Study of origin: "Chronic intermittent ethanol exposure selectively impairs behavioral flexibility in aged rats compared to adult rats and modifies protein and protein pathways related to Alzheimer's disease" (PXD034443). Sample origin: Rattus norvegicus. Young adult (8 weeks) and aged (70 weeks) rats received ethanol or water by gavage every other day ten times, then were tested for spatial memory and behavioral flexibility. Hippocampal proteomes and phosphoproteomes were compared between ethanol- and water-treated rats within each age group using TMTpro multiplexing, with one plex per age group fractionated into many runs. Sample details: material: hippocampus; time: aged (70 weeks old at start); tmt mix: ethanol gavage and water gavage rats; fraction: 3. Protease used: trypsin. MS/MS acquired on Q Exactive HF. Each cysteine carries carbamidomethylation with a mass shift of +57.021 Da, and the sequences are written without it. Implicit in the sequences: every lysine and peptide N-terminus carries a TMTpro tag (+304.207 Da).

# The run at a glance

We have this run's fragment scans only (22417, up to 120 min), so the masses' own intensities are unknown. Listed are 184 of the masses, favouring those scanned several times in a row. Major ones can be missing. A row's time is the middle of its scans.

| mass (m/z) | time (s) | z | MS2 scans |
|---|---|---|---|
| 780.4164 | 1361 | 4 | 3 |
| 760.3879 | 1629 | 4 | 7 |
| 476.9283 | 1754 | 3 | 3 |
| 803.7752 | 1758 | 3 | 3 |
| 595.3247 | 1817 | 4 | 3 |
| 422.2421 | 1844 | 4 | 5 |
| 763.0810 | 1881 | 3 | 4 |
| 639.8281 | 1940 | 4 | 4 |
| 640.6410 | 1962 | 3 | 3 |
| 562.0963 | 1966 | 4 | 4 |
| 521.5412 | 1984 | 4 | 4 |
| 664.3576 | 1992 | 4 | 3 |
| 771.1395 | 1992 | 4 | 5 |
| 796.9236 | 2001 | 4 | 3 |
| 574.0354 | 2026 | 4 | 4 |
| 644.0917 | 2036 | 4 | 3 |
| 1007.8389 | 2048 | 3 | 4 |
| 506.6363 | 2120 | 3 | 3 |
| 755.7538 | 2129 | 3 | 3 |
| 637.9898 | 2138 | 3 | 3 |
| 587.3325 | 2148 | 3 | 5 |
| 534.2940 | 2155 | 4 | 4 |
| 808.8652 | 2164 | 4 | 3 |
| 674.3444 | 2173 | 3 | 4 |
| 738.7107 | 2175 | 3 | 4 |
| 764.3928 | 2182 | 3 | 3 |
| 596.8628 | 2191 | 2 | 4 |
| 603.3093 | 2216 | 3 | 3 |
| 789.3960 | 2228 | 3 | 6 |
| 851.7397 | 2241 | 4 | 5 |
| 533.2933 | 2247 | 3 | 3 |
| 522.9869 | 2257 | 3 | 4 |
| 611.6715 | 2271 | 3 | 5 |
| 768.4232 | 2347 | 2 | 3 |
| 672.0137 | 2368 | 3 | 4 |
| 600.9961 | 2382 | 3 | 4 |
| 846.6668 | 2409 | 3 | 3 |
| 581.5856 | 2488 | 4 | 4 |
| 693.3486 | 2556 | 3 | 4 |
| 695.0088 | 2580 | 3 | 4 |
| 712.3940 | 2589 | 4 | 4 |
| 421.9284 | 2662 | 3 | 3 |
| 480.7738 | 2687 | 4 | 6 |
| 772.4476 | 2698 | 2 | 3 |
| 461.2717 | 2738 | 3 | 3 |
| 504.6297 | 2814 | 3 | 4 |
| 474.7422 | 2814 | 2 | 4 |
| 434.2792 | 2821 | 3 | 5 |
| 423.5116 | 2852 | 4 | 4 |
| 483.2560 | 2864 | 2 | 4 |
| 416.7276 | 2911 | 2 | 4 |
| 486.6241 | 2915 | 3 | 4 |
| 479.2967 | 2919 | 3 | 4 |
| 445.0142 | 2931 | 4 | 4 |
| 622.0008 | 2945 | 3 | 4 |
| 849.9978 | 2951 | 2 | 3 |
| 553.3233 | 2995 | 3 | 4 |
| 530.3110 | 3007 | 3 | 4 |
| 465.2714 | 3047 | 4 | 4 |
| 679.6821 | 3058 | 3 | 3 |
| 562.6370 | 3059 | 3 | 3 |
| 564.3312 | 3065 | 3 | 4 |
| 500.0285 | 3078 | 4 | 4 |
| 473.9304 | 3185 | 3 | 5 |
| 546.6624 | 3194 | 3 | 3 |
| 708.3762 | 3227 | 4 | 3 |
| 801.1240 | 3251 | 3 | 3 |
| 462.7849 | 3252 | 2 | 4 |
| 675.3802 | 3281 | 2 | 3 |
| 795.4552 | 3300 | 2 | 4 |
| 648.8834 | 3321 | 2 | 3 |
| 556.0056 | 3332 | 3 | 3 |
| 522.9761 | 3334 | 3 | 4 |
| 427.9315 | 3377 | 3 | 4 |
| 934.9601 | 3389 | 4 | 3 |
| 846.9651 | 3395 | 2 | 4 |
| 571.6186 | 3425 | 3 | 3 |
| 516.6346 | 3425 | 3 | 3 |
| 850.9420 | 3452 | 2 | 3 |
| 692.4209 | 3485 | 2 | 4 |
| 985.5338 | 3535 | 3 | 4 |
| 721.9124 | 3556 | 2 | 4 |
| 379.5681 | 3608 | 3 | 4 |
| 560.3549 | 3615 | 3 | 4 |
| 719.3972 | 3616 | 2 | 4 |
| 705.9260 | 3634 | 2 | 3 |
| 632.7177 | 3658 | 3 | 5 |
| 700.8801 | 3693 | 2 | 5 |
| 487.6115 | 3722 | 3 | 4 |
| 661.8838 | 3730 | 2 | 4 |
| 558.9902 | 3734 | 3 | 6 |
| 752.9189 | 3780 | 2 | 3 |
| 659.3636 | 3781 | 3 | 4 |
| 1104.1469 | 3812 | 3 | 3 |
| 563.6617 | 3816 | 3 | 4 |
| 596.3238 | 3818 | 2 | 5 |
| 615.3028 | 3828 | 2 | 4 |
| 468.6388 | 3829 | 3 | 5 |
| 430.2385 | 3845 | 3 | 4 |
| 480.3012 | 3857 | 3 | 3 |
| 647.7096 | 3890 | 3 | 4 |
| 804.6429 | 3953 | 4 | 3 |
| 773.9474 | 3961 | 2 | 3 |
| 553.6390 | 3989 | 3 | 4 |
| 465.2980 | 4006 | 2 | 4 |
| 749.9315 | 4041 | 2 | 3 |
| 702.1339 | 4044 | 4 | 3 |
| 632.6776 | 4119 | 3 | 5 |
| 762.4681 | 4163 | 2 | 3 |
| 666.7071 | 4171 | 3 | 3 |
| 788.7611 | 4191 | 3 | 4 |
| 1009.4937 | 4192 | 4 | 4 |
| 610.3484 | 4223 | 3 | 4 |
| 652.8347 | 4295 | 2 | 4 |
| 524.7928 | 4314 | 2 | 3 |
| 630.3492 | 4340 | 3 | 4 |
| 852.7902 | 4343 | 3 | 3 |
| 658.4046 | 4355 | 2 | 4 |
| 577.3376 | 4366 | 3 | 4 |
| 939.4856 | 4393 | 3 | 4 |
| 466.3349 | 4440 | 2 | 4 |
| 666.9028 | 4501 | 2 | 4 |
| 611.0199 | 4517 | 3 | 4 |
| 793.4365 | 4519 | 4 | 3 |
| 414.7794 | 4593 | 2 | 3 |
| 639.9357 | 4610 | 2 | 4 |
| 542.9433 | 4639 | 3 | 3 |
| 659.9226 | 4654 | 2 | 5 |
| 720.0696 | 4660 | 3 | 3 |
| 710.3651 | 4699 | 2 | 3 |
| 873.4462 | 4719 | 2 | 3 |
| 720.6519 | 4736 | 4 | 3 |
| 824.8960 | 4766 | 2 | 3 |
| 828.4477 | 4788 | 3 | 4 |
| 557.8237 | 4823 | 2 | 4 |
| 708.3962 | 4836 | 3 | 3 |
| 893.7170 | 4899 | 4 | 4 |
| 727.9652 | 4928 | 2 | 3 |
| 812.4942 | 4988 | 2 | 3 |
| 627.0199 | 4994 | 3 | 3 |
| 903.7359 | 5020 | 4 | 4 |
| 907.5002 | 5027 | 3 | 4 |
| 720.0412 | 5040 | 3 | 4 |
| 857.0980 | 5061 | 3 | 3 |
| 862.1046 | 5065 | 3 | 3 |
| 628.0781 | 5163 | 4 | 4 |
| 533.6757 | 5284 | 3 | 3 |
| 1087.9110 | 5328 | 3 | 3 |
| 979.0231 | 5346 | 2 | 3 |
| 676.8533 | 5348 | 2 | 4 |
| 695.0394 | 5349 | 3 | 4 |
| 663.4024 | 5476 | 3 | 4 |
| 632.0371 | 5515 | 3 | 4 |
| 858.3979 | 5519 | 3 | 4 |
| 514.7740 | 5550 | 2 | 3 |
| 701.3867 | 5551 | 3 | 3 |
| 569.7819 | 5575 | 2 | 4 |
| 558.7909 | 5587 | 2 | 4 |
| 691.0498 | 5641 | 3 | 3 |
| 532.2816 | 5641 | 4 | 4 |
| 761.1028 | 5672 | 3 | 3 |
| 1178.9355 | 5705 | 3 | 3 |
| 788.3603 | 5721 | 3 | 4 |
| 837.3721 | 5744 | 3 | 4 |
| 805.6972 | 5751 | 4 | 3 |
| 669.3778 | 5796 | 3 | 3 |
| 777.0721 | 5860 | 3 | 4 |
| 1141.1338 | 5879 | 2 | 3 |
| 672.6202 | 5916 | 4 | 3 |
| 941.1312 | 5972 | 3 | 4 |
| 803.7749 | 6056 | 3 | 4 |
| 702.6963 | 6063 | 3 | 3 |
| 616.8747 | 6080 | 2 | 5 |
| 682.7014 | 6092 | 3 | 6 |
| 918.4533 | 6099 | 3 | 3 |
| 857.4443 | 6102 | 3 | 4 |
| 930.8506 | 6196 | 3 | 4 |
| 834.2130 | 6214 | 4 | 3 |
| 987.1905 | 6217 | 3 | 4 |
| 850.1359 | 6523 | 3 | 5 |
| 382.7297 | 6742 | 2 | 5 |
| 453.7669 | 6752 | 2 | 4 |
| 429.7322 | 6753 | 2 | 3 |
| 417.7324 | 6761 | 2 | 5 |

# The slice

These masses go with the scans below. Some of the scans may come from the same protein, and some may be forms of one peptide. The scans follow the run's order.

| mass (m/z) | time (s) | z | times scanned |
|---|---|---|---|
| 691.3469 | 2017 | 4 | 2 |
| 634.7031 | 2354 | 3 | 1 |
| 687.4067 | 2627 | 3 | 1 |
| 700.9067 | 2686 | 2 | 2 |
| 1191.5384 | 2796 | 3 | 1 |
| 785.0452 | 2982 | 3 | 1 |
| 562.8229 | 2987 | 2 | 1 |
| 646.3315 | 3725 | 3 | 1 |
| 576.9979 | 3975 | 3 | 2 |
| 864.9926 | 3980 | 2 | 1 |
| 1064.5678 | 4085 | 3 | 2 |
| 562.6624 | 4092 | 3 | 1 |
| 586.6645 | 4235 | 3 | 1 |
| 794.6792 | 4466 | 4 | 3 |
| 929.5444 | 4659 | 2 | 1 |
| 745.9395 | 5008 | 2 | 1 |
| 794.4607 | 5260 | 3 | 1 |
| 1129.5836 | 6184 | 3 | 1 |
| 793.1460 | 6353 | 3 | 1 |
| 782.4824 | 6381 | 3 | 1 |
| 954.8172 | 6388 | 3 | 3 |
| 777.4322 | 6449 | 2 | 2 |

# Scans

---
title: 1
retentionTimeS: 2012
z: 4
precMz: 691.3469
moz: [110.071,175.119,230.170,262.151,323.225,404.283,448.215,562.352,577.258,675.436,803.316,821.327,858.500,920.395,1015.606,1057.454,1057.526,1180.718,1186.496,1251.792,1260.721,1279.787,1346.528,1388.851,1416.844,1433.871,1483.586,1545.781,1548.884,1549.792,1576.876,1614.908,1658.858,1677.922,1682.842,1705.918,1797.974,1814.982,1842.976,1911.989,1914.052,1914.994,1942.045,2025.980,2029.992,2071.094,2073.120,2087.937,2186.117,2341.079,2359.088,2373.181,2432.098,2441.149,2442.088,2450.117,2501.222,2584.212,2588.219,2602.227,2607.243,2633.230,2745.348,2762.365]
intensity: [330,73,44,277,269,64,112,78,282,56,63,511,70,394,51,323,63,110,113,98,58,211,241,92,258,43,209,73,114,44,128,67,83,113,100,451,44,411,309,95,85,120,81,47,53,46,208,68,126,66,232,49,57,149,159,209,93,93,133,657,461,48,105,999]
Match: unknown

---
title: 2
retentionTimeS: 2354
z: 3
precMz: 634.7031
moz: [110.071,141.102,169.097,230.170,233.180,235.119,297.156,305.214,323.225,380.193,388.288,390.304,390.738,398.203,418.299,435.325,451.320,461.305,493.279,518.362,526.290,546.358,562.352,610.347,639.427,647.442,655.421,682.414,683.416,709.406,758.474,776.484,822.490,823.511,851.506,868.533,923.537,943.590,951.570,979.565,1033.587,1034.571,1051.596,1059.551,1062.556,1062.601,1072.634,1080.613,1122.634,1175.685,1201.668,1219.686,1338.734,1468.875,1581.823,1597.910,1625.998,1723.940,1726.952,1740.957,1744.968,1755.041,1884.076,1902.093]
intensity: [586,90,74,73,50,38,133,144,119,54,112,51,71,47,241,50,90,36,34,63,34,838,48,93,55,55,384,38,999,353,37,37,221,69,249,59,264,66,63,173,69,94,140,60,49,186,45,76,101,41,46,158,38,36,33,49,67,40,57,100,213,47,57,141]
Match: LQHPAQTLKEE (confidence 99%)
Source protein: Major facilitator superfamily domain-containing protein 10 (Mfsd10, A0A8I5ZZQ6)
What each peak is: 110.071 immonium H; 141.102 int(PA-CO); 169.097 int(PA); 235.119 int(HP); 297.156 int(PAQ); 305.214 intact tag; 390.304 a1; 390.738 b4 2+; 398.203 int(PAQT); 418.299 b1; 518.362 a2; 546.358 b2; 562.352 int(KE); 610.347 y8 2+; 647.442 int(TLK); 655.421 a3; 683.416 b3; 709.406 y3; 776.484 int(TLKE); 822.490 y4; 823.511 a5; 851.506 b5; 923.537 y5; 943.590 int(PAQTLK); 951.570 a6; 979.565 b6; 1033.587 y6-H2O; 1034.571 y6-NH3; 1051.596 y6; 1062.601 b7-H2O; 1080.613 b7; 1122.634 y7; 1175.685 b8-H2O; 1201.668 y8-H2O; 1219.686 y8; 1338.734 y9-H2O; 1625.998 b9; 1755.041 b10; 1902.093 prec

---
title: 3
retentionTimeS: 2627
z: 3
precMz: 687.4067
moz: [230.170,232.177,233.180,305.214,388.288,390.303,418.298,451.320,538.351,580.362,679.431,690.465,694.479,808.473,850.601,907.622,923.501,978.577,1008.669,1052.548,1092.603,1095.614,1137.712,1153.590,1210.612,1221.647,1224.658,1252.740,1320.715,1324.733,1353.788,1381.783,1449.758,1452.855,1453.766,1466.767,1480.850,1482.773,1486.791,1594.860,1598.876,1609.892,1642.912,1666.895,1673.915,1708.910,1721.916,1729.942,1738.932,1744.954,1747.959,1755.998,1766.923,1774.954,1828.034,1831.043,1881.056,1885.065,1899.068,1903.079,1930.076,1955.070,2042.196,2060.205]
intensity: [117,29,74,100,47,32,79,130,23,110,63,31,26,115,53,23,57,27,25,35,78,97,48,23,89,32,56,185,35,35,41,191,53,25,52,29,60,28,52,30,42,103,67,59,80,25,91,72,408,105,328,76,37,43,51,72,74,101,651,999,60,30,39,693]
Match: LKGTEDEVEK (confidence 98%)
Source protein: Tropomyosin beta chain (Tpm2, P58775)
What each peak is: 305.214 intact tag; 390.303 a1; 418.298 b1; 451.320 y1; 580.362 y2; 679.431 y3; 808.473 y4; 850.601 b2; 907.622 b3; 923.501 y5; 1008.669 b4; 1052.548 y6; 1137.712 b5; 1153.590 y7; 1210.612 y8; 1252.740 b6; 1353.788 a7; 1381.783 b7; 1452.855 a8; 1480.850 b8; 1609.892 b9; 1642.912 y9; 2060.205 prec

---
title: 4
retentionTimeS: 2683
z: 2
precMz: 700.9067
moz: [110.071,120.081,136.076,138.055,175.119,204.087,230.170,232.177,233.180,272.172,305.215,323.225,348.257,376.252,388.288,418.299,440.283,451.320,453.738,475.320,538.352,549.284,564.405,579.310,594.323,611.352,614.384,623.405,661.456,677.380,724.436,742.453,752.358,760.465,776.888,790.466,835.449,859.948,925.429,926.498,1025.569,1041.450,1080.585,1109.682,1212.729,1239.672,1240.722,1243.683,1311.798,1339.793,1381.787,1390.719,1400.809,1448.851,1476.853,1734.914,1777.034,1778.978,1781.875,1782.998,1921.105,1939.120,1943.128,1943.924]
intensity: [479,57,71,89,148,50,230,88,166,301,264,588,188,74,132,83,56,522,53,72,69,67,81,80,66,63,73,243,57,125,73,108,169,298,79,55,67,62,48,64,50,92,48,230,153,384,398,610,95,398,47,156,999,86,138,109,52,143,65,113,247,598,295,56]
Match: AVSDICK (confidence 90%)
Source protein: FERM domain containing kindlin 2 (Fermt2, A0A8I6G699)
What each peak is: 305.215 intact tag; 348.257 a1; 376.252 b1; 451.320 y1; 475.320 b2; 594.323 y2-NH3; 611.352 y2; 677.380 b4; 724.436 y3; 790.466 b5; 926.498 y5; 1025.569 y6; 1400.809 prec

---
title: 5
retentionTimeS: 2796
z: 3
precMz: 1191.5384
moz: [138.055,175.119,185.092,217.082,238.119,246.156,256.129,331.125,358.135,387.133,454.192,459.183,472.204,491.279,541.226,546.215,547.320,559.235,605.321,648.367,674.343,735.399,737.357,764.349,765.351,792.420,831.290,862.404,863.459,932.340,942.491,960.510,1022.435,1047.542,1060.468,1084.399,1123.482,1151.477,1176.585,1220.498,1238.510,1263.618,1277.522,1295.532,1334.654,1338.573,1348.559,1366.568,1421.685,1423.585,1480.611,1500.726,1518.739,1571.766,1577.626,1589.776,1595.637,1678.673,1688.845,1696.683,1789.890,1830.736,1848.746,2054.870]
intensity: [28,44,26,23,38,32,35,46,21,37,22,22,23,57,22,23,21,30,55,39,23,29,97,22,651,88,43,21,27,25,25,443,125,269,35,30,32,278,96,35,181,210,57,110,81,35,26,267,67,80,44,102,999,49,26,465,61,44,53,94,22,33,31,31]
Match: GEGGCPCESGAGGDTSTVAPSASESPAGSTSTLAR (confidence 99%)
Source protein: Transmembrane protein 132A (Tmem132a, Q80WF4)
What each peak is: 175.119 y1; 185.092 int(PS); 217.082 int(ES); 238.119 int(APS-H2O); 246.156 y2; 256.129 int(APS); 331.125 int(GGDT); 387.133 int(PCE); 472.204 int(PSASE); 491.279 b2; 547.320 y5; 559.235 int(PSASES); 605.321 b4; 648.367 y6; 735.399 y7; 737.357 a5; 765.351 b5; 792.420 y8; 862.404 b6; 863.459 y9; 942.491 y10-H2O; 960.510 y10; 1022.435 b7; 1047.542 y11; 1123.482 a8; 1151.477 b8; 1176.585 y12; 1220.498 b9-H2O; 1238.510 b9; 1263.618 y13; 1277.522 b10-H2O; 1295.532 b10; 1334.654 y14; 1338.573 a11; 1348.559 b11-H2O; 1366.568 b11; 1421.685 y15; 1423.585 b12; 1480.611 b13; 1500.726 y16-H2O; 1518.739 y16; 1571.766 y17-H2O; 1577.626 b14-H2O; 1589.776 y17; 1595.637 b14; 1678.673 b15-H2O; 1688.845 y18; 1696.683 b15; 1789.890 y19; 2054.870 b19

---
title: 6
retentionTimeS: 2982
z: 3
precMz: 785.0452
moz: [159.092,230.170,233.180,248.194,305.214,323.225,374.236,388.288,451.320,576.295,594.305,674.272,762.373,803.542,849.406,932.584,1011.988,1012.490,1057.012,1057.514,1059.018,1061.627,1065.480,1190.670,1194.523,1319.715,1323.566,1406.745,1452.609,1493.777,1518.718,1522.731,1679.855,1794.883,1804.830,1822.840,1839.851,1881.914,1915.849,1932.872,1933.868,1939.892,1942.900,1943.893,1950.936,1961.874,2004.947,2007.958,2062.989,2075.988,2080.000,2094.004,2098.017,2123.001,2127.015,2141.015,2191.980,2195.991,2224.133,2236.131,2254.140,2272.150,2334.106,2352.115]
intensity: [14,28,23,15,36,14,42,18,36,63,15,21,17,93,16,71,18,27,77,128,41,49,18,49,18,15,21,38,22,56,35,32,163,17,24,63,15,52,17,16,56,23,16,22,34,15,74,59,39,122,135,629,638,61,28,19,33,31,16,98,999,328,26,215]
Match: S[Phospho]SDWSSEEEEPVRK (confidence 95%)
Source protein: Atlastin-1 (Atl1, Q6PST4)
What each peak is: 159.092 immonium W; 305.214 intact tag; 451.320 y1; 576.295 b3-H3PO4; 674.272 b3; 762.373 b4-H3PO4; 803.542 y4; 849.406 b5-H3PO4; 932.584 y5; 1061.627 y6; 1065.480 b7-H3PO4; 1190.670 y7; 1194.523 b8-H3PO4; 1319.715 y8; 1323.566 b9-H3PO4; 1406.745 y9; 1452.609 b10-H3PO4; 1493.777 y10; 1679.855 y11; 1794.883 y12; 1804.830 b13-H3PO4; 1881.914 y13

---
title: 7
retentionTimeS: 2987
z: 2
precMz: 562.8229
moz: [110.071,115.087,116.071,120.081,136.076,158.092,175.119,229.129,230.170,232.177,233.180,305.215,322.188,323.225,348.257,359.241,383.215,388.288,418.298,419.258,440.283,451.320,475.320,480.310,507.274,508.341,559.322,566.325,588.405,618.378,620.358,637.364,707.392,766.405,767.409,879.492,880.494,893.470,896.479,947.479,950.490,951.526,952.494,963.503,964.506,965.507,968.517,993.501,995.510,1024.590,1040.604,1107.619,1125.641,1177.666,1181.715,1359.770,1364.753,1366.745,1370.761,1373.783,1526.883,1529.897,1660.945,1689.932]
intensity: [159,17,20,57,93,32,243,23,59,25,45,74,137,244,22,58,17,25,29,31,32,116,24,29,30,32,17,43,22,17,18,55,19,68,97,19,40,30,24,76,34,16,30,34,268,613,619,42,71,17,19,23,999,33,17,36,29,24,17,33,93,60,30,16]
Match: NFAELAR (confidence 90%)
Source protein: Peptidyl-prolyl cis-trans isomerase (Ppil1, Q4KLI4)
What each peak is: 120.081 immonium F; 158.092 y1-NH3; 175.119 y1; 229.129 y2-NH3; 305.215 intact tag; 359.241 y3; 419.258 b1; 559.322 y5; 566.325 b2; 637.364 b3; 766.405 b4; 879.492 b5

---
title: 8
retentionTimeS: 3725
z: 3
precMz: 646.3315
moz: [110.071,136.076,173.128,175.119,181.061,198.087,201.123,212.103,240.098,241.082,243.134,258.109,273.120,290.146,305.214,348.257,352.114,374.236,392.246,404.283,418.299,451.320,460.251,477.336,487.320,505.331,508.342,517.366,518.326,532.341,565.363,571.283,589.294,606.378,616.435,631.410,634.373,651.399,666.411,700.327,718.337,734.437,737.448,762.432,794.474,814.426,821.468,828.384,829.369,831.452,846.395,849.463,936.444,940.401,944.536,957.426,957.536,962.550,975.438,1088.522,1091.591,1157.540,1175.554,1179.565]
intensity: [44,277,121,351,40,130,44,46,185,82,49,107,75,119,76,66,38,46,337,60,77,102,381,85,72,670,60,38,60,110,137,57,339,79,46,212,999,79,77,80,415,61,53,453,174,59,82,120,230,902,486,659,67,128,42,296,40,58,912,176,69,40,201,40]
Match: SIEQSIEQEEGLN[Deamidated]R (confidence 99%)
Source protein: Syntaxin-1A (Stx1a, P32851)
What each peak is: 173.128 int(SI-CO); 175.119 y1; 201.123 int(SI); 240.098 int(EQ-H2O); 243.134 int(IE); 258.109 int(EQ); 273.120 y2-NH3; 290.146 y2; 305.214 intact tag; 392.246 b1; 460.251 y4; 477.336 a2; 487.320 b2-H2O; 505.331 b2; 571.283 y5-H2O; 589.294 y5; 606.378 a3; 634.373 b3; 700.327 y6-H2O; 718.337 y6; 734.437 a4; 762.432 b4; 821.468 a5; 828.384 y7-H2O; 829.369 y7-NH3; 831.452 b5-H2O; 846.395 y7; 849.463 b5; 944.536 b6-H2O; 957.426 y8-H2O; 962.550 b6; 975.438 y8; 1088.522 y9; 1091.591 b7; 1157.540 y10-H2O; 1175.554 y10

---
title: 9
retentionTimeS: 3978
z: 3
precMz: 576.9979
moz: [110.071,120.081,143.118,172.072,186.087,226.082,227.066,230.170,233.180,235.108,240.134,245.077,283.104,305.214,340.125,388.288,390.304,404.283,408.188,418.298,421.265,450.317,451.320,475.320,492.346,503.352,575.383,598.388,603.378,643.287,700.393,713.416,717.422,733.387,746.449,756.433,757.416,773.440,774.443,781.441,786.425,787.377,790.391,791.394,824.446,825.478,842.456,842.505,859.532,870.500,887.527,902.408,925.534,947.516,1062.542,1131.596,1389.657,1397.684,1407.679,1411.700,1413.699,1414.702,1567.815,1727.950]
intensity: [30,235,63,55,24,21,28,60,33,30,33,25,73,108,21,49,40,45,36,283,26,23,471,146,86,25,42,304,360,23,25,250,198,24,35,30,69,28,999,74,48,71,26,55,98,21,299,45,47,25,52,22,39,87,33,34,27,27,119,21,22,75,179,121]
Match: LGQNGIEDFK (confidence 99%)
Source protein: Serine/threonine-protein kinase MRCK alpha (Cdc42bpa, O54874) (or a close relative)
What each peak is: 120.081 immonium F; 172.072 int(NG); 186.087 int(GQ); 227.066 int(ED-H2O); 245.077 int(ED); 305.214 intact tag; 390.304 a1; 418.298 b1; 451.320 y1; 475.320 b2; 575.383 a3; 598.388 y2; 603.378 b3; 700.393 b4-NH3; 713.416 y3; 717.422 b4; 746.449 a5; 756.433 b5-H2O; 757.416 b5-NH3; 774.443 b5; 824.446 y4-H2O; 842.456 y4; 859.532 a6; 870.500 b6-NH3; 887.527 b6; 1131.596 b8

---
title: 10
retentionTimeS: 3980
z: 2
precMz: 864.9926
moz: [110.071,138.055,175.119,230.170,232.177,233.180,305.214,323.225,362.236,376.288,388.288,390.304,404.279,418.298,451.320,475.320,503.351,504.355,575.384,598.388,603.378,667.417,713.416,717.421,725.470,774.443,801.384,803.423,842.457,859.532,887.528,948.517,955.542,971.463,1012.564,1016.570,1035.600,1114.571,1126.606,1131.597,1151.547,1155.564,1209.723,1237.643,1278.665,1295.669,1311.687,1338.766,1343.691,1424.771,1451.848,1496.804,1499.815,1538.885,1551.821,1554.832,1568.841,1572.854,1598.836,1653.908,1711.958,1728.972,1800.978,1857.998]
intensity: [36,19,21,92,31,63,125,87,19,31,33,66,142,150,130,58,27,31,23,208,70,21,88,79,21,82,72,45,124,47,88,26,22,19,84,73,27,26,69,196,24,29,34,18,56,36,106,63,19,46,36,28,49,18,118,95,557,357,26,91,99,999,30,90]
The same neutral mass as scan 9, at another charge and at about the same time. The peaks in common include that scan's b4, b5, b6, b8, y1, y2, y3 and y4.
Match: LGQNGIEDFK (confidence 99%)
Source protein: Serine/threonine-protein kinase MRCK alpha (Cdc42bpa, O54874) (or a close relative)
What each peak is: 305.214 intact tag; 390.304 a1; 418.298 b1; 451.320 y1; 475.320 b2; 575.384 a3; 598.388 y2; 603.378 b3; 713.416 y3; 717.421 b4; 774.443 b5; 842.457 y4; 859.532 a6; 887.528 b6; 955.542 y5; 1012.564 y6; 1016.570 b7; 1114.571 b8-NH3; 1126.606 y7; 1131.597 b8; 1237.643 y8-NH3; 1278.665 b9; 1311.687 y9; 1728.972 prec

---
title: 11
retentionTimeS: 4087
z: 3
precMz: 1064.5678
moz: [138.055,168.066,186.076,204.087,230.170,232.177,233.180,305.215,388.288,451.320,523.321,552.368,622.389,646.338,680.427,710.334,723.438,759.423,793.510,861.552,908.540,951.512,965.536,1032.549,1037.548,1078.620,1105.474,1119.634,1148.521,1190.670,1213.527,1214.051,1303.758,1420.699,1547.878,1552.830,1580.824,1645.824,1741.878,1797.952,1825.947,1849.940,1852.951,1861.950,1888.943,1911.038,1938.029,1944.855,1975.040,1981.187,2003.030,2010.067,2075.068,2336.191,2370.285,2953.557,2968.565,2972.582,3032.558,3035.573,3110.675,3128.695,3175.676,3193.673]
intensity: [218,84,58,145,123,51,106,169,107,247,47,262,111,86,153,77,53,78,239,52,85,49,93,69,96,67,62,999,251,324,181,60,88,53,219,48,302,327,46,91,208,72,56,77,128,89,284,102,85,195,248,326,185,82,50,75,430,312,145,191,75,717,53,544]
Match: M[Oxidation]EEICGGDKPFLAPNDLQTK (confidence 99%)
Source protein: Atlastin-1 (Atl1, Q6PST4)
What each peak is: 305.215 intact tag; 451.320 y1; 552.368 y2; 646.338 b3-CH4SO; 680.427 y3; 710.334 b3; 759.423 b4-CH4SO; 793.510 y4; 908.540 y5; 1119.634 y7; 1148.521 b8-CH4SO; 1190.670 y8; 1303.758 y9; 1547.878 y11; 1580.824 b9-CH4SO; 1741.878 b10; 1888.943 b11; 1938.029 b12-CH4SO

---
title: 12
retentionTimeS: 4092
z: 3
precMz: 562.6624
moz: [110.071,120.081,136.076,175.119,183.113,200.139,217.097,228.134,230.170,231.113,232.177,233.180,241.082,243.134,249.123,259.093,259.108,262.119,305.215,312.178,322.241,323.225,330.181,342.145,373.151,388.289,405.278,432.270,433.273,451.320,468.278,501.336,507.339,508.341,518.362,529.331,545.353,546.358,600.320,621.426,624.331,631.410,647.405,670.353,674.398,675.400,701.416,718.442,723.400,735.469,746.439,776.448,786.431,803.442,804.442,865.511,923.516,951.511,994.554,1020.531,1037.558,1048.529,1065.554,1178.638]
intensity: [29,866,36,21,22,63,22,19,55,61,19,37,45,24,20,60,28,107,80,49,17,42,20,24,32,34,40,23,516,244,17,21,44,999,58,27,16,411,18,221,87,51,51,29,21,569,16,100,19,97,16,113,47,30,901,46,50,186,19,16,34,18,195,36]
Match: QIEEFNLGK (confidence 99%)
Source protein: Small ribosomal subunit protein uS9m (Mrps9, A6INQ7)
What each peak is: 120.081 immonium F; 200.139 int(NL-CO); 228.134 int(NL); 241.082 int(EE-H2O); 243.134 int(IE); 259.093 int(EE); 262.119 int(FN); 305.215 intact tag; 405.278 a1; 433.273 b1; 451.320 y1; 508.341 y2; 518.362 a2; 529.331 b2-NH3; 546.358 b2; 621.426 y3; 647.405 a3; 675.400 b3; 718.442 y4-NH3; 735.469 y4; 776.448 a4; 786.431 b4-H2O; 804.442 b4; 865.511 y5-NH3; 923.516 a5; 951.511 b5; 994.554 y6-NH3; 1037.558 a6; 1048.529 b6-NH3; 1065.554 b6; 1178.638 b7

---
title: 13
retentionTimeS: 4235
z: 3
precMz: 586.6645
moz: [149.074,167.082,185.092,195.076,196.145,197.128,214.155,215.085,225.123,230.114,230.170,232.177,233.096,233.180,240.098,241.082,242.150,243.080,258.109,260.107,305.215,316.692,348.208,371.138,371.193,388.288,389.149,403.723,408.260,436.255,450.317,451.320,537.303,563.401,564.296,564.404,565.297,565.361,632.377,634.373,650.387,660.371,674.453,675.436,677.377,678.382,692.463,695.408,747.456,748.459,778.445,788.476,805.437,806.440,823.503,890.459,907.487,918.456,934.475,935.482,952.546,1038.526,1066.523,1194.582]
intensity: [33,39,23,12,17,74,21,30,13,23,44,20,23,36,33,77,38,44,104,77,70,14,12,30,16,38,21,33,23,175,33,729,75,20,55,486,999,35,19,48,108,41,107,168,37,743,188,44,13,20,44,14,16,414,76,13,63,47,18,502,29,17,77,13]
Match: MELQEMQLK (confidence 50%); else MEIQEMQLK (confidence 50%)
Source protein: Tropomyosin beta chain (Tpm2, P58775) (or a close relative)
What each peak is, taking the likeliest candidate: 214.155 int(LQ-CO); 230.114 int(QE-CO); 240.098 int(QE-H2O); 242.150 int(LQ); 258.109 int(QE); 260.107 int(MQ); 305.215 intact tag; 371.138 int(QEM-H2O); 371.193 int(ELQ); 389.149 int(QEM); 408.260 a1; 436.255 b1; 451.320 y1; 537.303 a2; 564.404 y2; 565.297 b2; 650.387 a3; 660.371 b3-H2O; 674.453 y3-H2O; 675.436 y3-NH3; 678.382 b3; 692.463 y3; 778.445 a4; 806.440 b4; 823.503 y4; 907.487 a5; 918.456 b5-NH3; 935.482 b5; 952.546 y5; 1038.526 a6; 1066.523 b6; 1194.582 b7

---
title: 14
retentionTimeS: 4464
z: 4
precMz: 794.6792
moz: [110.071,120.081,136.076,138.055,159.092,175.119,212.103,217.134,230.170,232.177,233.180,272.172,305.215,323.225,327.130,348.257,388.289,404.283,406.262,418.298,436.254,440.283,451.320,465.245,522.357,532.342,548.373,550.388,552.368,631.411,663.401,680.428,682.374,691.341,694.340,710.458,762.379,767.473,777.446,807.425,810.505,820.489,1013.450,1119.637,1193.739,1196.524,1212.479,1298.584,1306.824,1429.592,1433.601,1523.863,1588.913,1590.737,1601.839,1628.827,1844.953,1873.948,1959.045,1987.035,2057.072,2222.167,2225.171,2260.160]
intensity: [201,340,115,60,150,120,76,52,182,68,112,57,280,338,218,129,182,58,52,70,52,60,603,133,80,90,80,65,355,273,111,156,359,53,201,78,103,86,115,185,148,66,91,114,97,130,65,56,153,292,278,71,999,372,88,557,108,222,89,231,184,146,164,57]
Relative to scan 11, the neutral mass is about 15.99 Da lighter. Recurring here: that scan's y1, y2, y3 and y7. Moved by the same mass: scan 11's b3 to 694.340.
Match: MEEICGGDKPFLAPNDLQTK (confidence 90%)
Source protein: Atlastin-1 (Atl1, Q6PST4)
What each peak is: 120.081 immonium F; 305.215 intact tag; 327.130 int(PND); 436.254 b1; 451.320 y1; 552.368 y2; 663.401 y3-NH3; 680.428 y3; 694.340 b3; 807.425 b4; 1119.637 y7; 1196.524 b8; 1628.827 b9; 2057.072 b13

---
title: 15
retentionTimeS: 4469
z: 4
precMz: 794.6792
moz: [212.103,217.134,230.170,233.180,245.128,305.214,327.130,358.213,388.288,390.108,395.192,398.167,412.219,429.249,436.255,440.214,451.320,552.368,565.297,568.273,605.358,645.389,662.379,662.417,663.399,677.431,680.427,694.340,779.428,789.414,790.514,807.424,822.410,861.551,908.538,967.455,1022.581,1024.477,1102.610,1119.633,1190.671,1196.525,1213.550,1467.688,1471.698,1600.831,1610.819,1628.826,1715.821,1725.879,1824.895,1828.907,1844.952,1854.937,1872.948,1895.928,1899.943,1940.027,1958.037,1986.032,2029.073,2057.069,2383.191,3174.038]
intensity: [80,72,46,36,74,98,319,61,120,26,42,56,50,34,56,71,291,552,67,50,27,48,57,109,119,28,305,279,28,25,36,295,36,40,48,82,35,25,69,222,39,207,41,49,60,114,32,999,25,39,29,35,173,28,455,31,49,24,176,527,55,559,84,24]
The same precursor as scan 14 and at about the same time. Recurring here: that scan's b4, b8, b9, b13, y1, y2, y3 and y7.
Match: MEEICGGDKPFLAPNDLQTK (confidence 99%)
Source protein: Atlastin-1 (Atl1, Q6PST4)
What each peak is: 212.103 int(PN); 217.134 int(PF-CO); 245.128 int(PF); 305.214 intact tag; 327.130 int(PND); 358.213 int(PFL); 390.108 int(CGGD); 398.167 int(APND); 429.249 int(PFLA); 436.255 b1; 440.214 int(PNDL); 451.320 y1; 552.368 y2; 565.297 b2; 568.273 int(PNDLQ); 605.358 int(GDK); 645.389 int(DKP); 662.379 int(GGDK); 662.417 y3-H2O; 663.399 y3-NH3; 677.431 int(KPF); 680.427 y3; 694.340 b3; 779.428 a4; 789.414 b4-H2O; 790.514 int(KPFL); 807.424 b4; 908.538 y5; 967.455 b5; 1022.581 y6; 1024.477 b6; 1102.610 y7-NH3; 1119.633 y7; 1190.671 y8; 1196.525 b8; 1600.831 a9; 1610.819 b9-H2O; 1628.826 b9; 1725.879 b10; 1844.952 a11; 1854.937 b11-H2O; 1872.948 b11; 1958.037 a12; 1986.032 b12; 2029.073 a13; 2057.069 b13; 2383.191 b16

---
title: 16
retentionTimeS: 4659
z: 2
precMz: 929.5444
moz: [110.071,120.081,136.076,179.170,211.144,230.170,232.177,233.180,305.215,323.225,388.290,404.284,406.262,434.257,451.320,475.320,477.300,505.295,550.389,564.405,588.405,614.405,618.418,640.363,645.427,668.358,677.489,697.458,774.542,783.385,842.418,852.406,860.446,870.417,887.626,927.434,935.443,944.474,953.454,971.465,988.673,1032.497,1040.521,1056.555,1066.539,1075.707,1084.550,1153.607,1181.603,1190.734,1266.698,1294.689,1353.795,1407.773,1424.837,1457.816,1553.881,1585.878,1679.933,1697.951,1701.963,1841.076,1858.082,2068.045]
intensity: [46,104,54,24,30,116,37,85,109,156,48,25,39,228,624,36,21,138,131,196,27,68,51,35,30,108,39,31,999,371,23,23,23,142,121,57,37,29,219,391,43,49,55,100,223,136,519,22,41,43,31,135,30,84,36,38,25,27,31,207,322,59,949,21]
Match: EAYDSTLPLIK (confidence 99%)
Source protein: Serine/threonine-protein kinase MRCK alpha (Cdc42bpa, O54874)
What each peak is: 136.076 immonium Y; 211.144 int(LP); 305.215 intact tag; 406.262 a1; 434.257 b1; 451.320 y1; 477.300 a2; 505.295 b2; 564.405 y2; 640.363 a3; 668.358 b3; 677.489 y3; 774.542 y4; 783.385 b4; 842.418 a5; 852.406 b5-H2O; 870.417 b5; 887.626 y5; 953.454 b6-H2O; 971.465 b6; 988.673 y6; 1056.555 a7; 1066.539 b7-H2O; 1075.707 y7; 1084.550 b7; 1153.607 a8; 1181.603 b8; 1190.734 y8; 1266.698 a9; 1294.689 b9; 1353.795 y9; 1407.773 b10; 1424.837 y10; 1858.082 prec

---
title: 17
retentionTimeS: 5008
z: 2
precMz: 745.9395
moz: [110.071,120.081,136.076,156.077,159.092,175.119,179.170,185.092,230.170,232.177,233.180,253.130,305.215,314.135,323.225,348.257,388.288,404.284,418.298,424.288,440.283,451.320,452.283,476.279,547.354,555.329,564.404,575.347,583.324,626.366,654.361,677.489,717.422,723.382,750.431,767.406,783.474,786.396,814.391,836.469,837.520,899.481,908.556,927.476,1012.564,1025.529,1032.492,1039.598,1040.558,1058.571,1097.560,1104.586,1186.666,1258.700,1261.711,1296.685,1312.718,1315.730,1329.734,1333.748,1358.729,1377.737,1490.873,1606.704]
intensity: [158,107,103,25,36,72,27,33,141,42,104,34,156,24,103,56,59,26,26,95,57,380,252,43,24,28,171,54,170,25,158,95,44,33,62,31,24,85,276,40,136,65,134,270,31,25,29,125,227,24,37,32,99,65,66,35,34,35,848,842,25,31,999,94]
Match: FMACLLK (confidence 99%)
Source protein: DENN domain containing 4B (Dennd4b, F1LTT7)
What each peak is: 120.081 immonium F; 305.215 intact tag; 424.288 a1; 451.320 y1; 452.283 b1; 555.329 a2; 564.404 y2; 583.324 b2; 626.366 a3; 654.361 b3; 677.489 y3; 786.396 a4; 814.391 b4; 837.520 y4; 899.481 a5; 908.556 y5; 927.476 b5; 1012.564 a6; 1039.598 y6; 1040.558 b6; 1490.873 prec

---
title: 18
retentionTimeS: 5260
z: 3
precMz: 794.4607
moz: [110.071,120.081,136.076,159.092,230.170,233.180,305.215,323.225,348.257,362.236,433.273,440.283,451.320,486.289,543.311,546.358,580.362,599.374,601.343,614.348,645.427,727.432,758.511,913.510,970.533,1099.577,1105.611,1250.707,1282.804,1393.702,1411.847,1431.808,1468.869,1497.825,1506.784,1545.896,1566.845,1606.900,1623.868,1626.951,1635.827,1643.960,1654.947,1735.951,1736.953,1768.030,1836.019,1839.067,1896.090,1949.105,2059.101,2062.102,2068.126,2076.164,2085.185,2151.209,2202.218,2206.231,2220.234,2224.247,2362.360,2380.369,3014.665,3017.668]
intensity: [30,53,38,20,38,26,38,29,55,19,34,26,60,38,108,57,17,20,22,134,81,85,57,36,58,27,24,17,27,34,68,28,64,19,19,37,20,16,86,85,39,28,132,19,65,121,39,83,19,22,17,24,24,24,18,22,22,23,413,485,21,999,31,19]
Match: not identified

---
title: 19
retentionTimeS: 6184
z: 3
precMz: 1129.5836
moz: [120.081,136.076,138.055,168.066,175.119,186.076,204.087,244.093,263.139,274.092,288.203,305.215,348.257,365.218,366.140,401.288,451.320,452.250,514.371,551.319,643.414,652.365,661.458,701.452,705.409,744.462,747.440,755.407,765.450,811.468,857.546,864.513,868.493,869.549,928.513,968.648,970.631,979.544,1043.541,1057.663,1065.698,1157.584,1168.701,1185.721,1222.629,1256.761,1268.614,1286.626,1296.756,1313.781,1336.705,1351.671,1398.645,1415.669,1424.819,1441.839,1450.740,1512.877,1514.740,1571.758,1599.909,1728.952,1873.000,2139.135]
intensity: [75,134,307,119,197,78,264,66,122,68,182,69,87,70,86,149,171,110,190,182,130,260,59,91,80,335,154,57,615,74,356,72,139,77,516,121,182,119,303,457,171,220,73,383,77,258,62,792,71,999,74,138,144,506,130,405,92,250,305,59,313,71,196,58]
Match: M[Oxidation]VTLYDNEEVGSESAQGAQSLLTELILR (confidence 99%)
Source protein: Aspartyl aminopeptidase (Dnpep, A6JW17)
What each peak is: 136.076 immonium Y; 175.119 y1; 244.093 int(NE); 288.203 y2; 305.215 intact tag; 401.288 y3; 452.250 b1; 514.371 y4; 551.319 b2; 643.414 y5; 652.365 b3; 701.452 b4-CH4SO; 744.462 y6; 747.440 b4-H2O; 765.450 b4; 857.546 y7; 864.513 b5-CH4SO; 928.513 b5; 970.631 y8; 979.544 b6-CH4SO; 1043.541 b6; 1057.663 y9; 1157.584 b7; 1168.701 y10-NH3; 1185.721 y10; 1222.629 b8-CH4SO; 1256.761 y11; 1268.614 b8-H2O; 1286.626 b8; 1296.756 y12-NH3; 1313.781 y12; 1351.671 b9-CH4SO; 1398.645 b9-NH3; 1415.669 b9; 1424.819 y13-NH3; 1441.839 y13; 1450.740 b10-CH4SO; 1512.877 y14; 1514.740 b10; 1571.758 b11; 1599.909 y15; 1728.952 y16; 1873.000 y18

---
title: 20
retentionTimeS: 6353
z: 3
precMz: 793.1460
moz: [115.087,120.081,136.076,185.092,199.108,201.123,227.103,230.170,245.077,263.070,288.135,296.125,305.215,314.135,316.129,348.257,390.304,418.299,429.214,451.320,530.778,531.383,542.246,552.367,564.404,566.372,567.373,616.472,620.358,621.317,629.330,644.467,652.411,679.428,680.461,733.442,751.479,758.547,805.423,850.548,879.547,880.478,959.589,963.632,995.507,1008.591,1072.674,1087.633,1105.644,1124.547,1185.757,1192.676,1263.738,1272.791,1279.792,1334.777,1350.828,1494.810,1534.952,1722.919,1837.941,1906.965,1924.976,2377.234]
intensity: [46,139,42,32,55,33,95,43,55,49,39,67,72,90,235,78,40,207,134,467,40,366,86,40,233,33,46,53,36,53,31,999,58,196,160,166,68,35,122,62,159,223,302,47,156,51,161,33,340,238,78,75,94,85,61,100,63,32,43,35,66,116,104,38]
Match: ILIPW[Dioxidation]LLSPESLDIK (confidence 90%)
Source protein: Atlastin-1 (Atl1, Q6PST4)
What each peak is: 185.092 int(SP); 199.108 int(PE-CO); 201.123 int(LS); 227.103 int(PE); 288.135 int(PW[Dioxidation]-CO); 296.125 int(SPE-H2O); 305.215 intact tag; 314.135 int(SPE); 316.129 int(PW[Dioxidation]); 390.304 a1; 418.299 b1; 429.214 int(IPW[Dioxidation]); 451.320 y1; 531.383 b2; 542.246 int(PESLD); 564.404 y2; 616.472 a3; 629.330 int(PW[Dioxidation]LLS); 644.467 b3; 679.428 y3; 879.547 y5; 959.589 b5; 1008.591 y6; 1072.674 b6; 1087.633 y7-H2O; 1105.644 y7; 1185.757 b7; 1192.676 y8; 1272.791 b8

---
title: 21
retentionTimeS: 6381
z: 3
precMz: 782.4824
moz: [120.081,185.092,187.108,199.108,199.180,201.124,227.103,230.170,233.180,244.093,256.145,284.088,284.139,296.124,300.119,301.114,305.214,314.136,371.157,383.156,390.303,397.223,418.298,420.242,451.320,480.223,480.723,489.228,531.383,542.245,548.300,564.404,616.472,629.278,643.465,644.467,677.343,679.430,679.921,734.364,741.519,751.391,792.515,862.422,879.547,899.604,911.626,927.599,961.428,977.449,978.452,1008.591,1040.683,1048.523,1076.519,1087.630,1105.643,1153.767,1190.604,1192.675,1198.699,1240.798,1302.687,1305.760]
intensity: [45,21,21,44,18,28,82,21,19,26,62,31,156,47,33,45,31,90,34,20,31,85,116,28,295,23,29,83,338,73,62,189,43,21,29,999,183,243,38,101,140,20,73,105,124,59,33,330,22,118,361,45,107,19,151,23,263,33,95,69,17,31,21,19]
Against scan 20, the neutral mass is about 31.99 Da lighter. Recurring here: scan 20's b3, y1, y2, y3, y5, y6, y7 and y8. Shifted by that mass: that scan's b5 to 927.599, b6 to 1040.683, b7 to 1153.767, b8 to 1240.798.
Match: ILIPWLLSPESLDIK (confidence 99%)
Source protein: Atlastin-1 (Atl1, Q6PST4)
What each peak is: 185.092 int(SP); 199.108 int(PE-CO); 201.124 int(LS); 227.103 int(PE); 256.145 int(PW-CO); 284.139 int(PW); 296.124 int(SPE-H2O); 305.214 intact tag; 314.136 int(SPE); 390.303 a1; 397.223 int(IPW); 418.298 b1; 451.320 y1; 531.383 b2; 542.245 int(PESLD); 564.404 y2; 616.472 a3; 644.467 b3; 679.430 y3; 741.519 b4; 792.515 y4; 879.547 y5; 899.604 a5; 927.599 b5; 1008.591 y6; 1040.683 b6; 1087.630 y7-H2O; 1105.643 y7; 1153.767 b7; 1192.675 y8; 1240.798 b8; 1305.760 y9

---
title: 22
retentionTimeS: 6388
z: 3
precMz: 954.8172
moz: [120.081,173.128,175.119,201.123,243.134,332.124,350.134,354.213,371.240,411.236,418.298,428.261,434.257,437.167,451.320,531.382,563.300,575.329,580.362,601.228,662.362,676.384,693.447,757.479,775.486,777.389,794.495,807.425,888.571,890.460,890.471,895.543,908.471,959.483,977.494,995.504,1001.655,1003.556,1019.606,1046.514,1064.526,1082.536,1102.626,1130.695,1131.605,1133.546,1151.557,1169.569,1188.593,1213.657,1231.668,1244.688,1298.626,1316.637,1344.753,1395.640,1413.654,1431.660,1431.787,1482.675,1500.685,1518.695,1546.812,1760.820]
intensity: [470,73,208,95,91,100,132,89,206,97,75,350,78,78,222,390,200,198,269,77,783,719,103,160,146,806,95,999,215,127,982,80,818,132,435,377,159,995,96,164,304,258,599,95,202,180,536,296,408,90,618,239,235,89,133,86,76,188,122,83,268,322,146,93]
Match: EELMTSSSFDSLEVLLDSFGPVR (confidence 99%)
Source protein: RCG46046 (Astn1, A6ID38)
What each peak is: 120.081 immonium F; 173.128 int(SL-CO); 175.119 y1; 201.123 int(SL); 243.134 int(EL); 332.124 int(SFD-H2O); 350.134 int(SFD); 354.213 y3-NH3; 371.240 y3; 411.236 y4-NH3; 428.261 y4; 434.257 b1; 437.167 int(SSFD); 563.300 b2; 575.329 y5; 662.362 y6; 676.384 b3; 777.389 y7; 807.425 b4; 890.460 b5-H2O; 890.471 y8; 908.471 b5; 977.494 b6-H2O; 995.504 b6; 1003.556 y9; 1064.526 b7-H2O; 1082.536 b7; 1102.626 y10; 1151.557 b8-H2O; 1169.569 b8; 1213.657 y11-H2O; 1231.668 y11; 1298.626 b9-H2O; 1316.637 b9; 1344.753 y12; 1413.654 b10-H2O; 1431.660 b10; 1431.787 y13; 1500.685 b11-H2O; 1518.695 b11; 1546.812 y14; 1760.820 b13

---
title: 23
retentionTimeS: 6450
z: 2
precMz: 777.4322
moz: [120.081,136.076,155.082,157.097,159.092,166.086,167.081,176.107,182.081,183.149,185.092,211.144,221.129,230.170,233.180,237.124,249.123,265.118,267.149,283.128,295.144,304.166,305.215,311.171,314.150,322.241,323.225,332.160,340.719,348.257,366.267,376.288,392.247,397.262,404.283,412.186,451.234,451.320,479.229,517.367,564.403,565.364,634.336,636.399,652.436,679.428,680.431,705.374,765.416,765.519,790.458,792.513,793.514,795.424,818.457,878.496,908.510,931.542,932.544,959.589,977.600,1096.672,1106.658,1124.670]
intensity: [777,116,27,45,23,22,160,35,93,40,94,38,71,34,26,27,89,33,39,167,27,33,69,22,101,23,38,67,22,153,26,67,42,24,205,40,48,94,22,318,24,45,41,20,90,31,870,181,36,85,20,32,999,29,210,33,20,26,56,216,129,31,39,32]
Match: VLYLPSFFTY (confidence 99%)
Source protein: Mitochondrial carrier homolog 1 (Mtch1, B0BN30)
What each peak is: 120.081 immonium F; 136.076 immonium Y; 157.097 int(PS-CO); 167.081 int(PS-H2O); 182.081 y1; 183.149 int(LP-CO); 185.092 int(PS); 211.144 int(LP); 221.129 int(FT-CO); 249.123 int(FT); 265.118 y2-H2O; 267.149 int(FF-CO); 283.128 y2; 295.144 int(FF); 305.215 intact tag; 314.150 int(PSF-H2O); 332.160 int(PSF); 376.288 a1; 404.283 b1; 412.186 y3-H2O; 479.229 int(PSFF); 517.367 b2; 652.436 a3; 680.431 b3; 765.519 a4; 793.514 b4; 959.589 b6-H2O; 977.600 b6; 1096.672 a7; 1106.658 b7-H2O; 1124.670 b7

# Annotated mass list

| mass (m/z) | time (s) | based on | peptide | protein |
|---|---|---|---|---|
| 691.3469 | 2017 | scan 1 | no label | - |
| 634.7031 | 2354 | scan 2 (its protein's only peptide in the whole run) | LQHPAQTLKEE | Mfsd10 (rests on one peptide) |
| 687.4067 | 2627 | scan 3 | LKGTEDEVEK | Tpm2 |
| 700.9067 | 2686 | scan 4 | AVSDICK | Fermt2 |
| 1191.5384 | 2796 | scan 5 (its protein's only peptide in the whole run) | GEGGCPCESGAGGDTSTVAPSASESPAGSTSTLAR | Tmem132a (rests on one peptide) |
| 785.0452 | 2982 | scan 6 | S[Phospho]SDWSSEEEEPVRK | Atl1 |
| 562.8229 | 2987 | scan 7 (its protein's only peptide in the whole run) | NFAELAR | Ppil1 (rests on one peptide) |
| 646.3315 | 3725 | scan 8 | SIEQSIEQEEGLN[Deamidated]R | Stx1a |
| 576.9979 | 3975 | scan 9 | LGQNGIEDFK | Cdc42bpa (or a close relative) |
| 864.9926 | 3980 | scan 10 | LGQNGIEDFK | Cdc42bpa (or a close relative) |
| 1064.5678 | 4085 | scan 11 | M[Oxidation]EEICGGDKPFLAPNDLQTK | Atl1 |
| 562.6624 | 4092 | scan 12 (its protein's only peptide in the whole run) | QIEEFNLGK | Mrps9 (rests on one peptide) |
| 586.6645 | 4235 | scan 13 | MELQEMQLK (I or L uncertain) | Tpm2 (or a close relative) |
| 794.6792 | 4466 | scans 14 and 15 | MEEICGGDKPFLAPNDLQTK | Atl1 |
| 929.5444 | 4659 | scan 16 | EAYDSTLPLIK | Cdc42bpa |
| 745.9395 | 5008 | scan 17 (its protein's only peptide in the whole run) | FMACLLK | Dennd4b (rests on one peptide) |
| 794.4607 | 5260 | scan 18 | no label | - |
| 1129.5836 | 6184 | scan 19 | M[Oxidation]VTLYDNEEVGSESAQGAQSLLTELILR | Dnpep |
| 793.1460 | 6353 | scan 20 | ILIPW[Dioxidation]LLSPESLDIK | Atl1 |
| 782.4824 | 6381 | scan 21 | ILIPWLLSPESLDIK | Atl1 |
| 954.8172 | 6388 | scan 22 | EELMTSSSFDSLEVLLDSFGPVR | Astn1 |
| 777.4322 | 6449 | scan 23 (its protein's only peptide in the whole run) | VLYLPSFFTY | Mtch1 (rests on one peptide) |

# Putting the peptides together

- Scans 3 and 13: 2 peptides of Tropomyosin beta chain (Tpm2, P58775). These scans cover residues 50-59 and 141-149 of its 284 residues. 1 of the peptides could also come from a close relative.
- Scans 6, 11, 14, 15, 20 and 21: 3 peptides of Atlastin-1 (Atl1, Q6PST4). These scans cover residues 18-31, 299-313 and 371-390 of its 558 residues.
- Scans 9, 10 and 16: 2 peptides of Serine/threonine-protein kinase MRCK alpha (Cdc42bpa, O54874). These scans cover residues 329-338 and 1218-1228 of its 1732 residues. 1 of the peptides could also come from a close relative.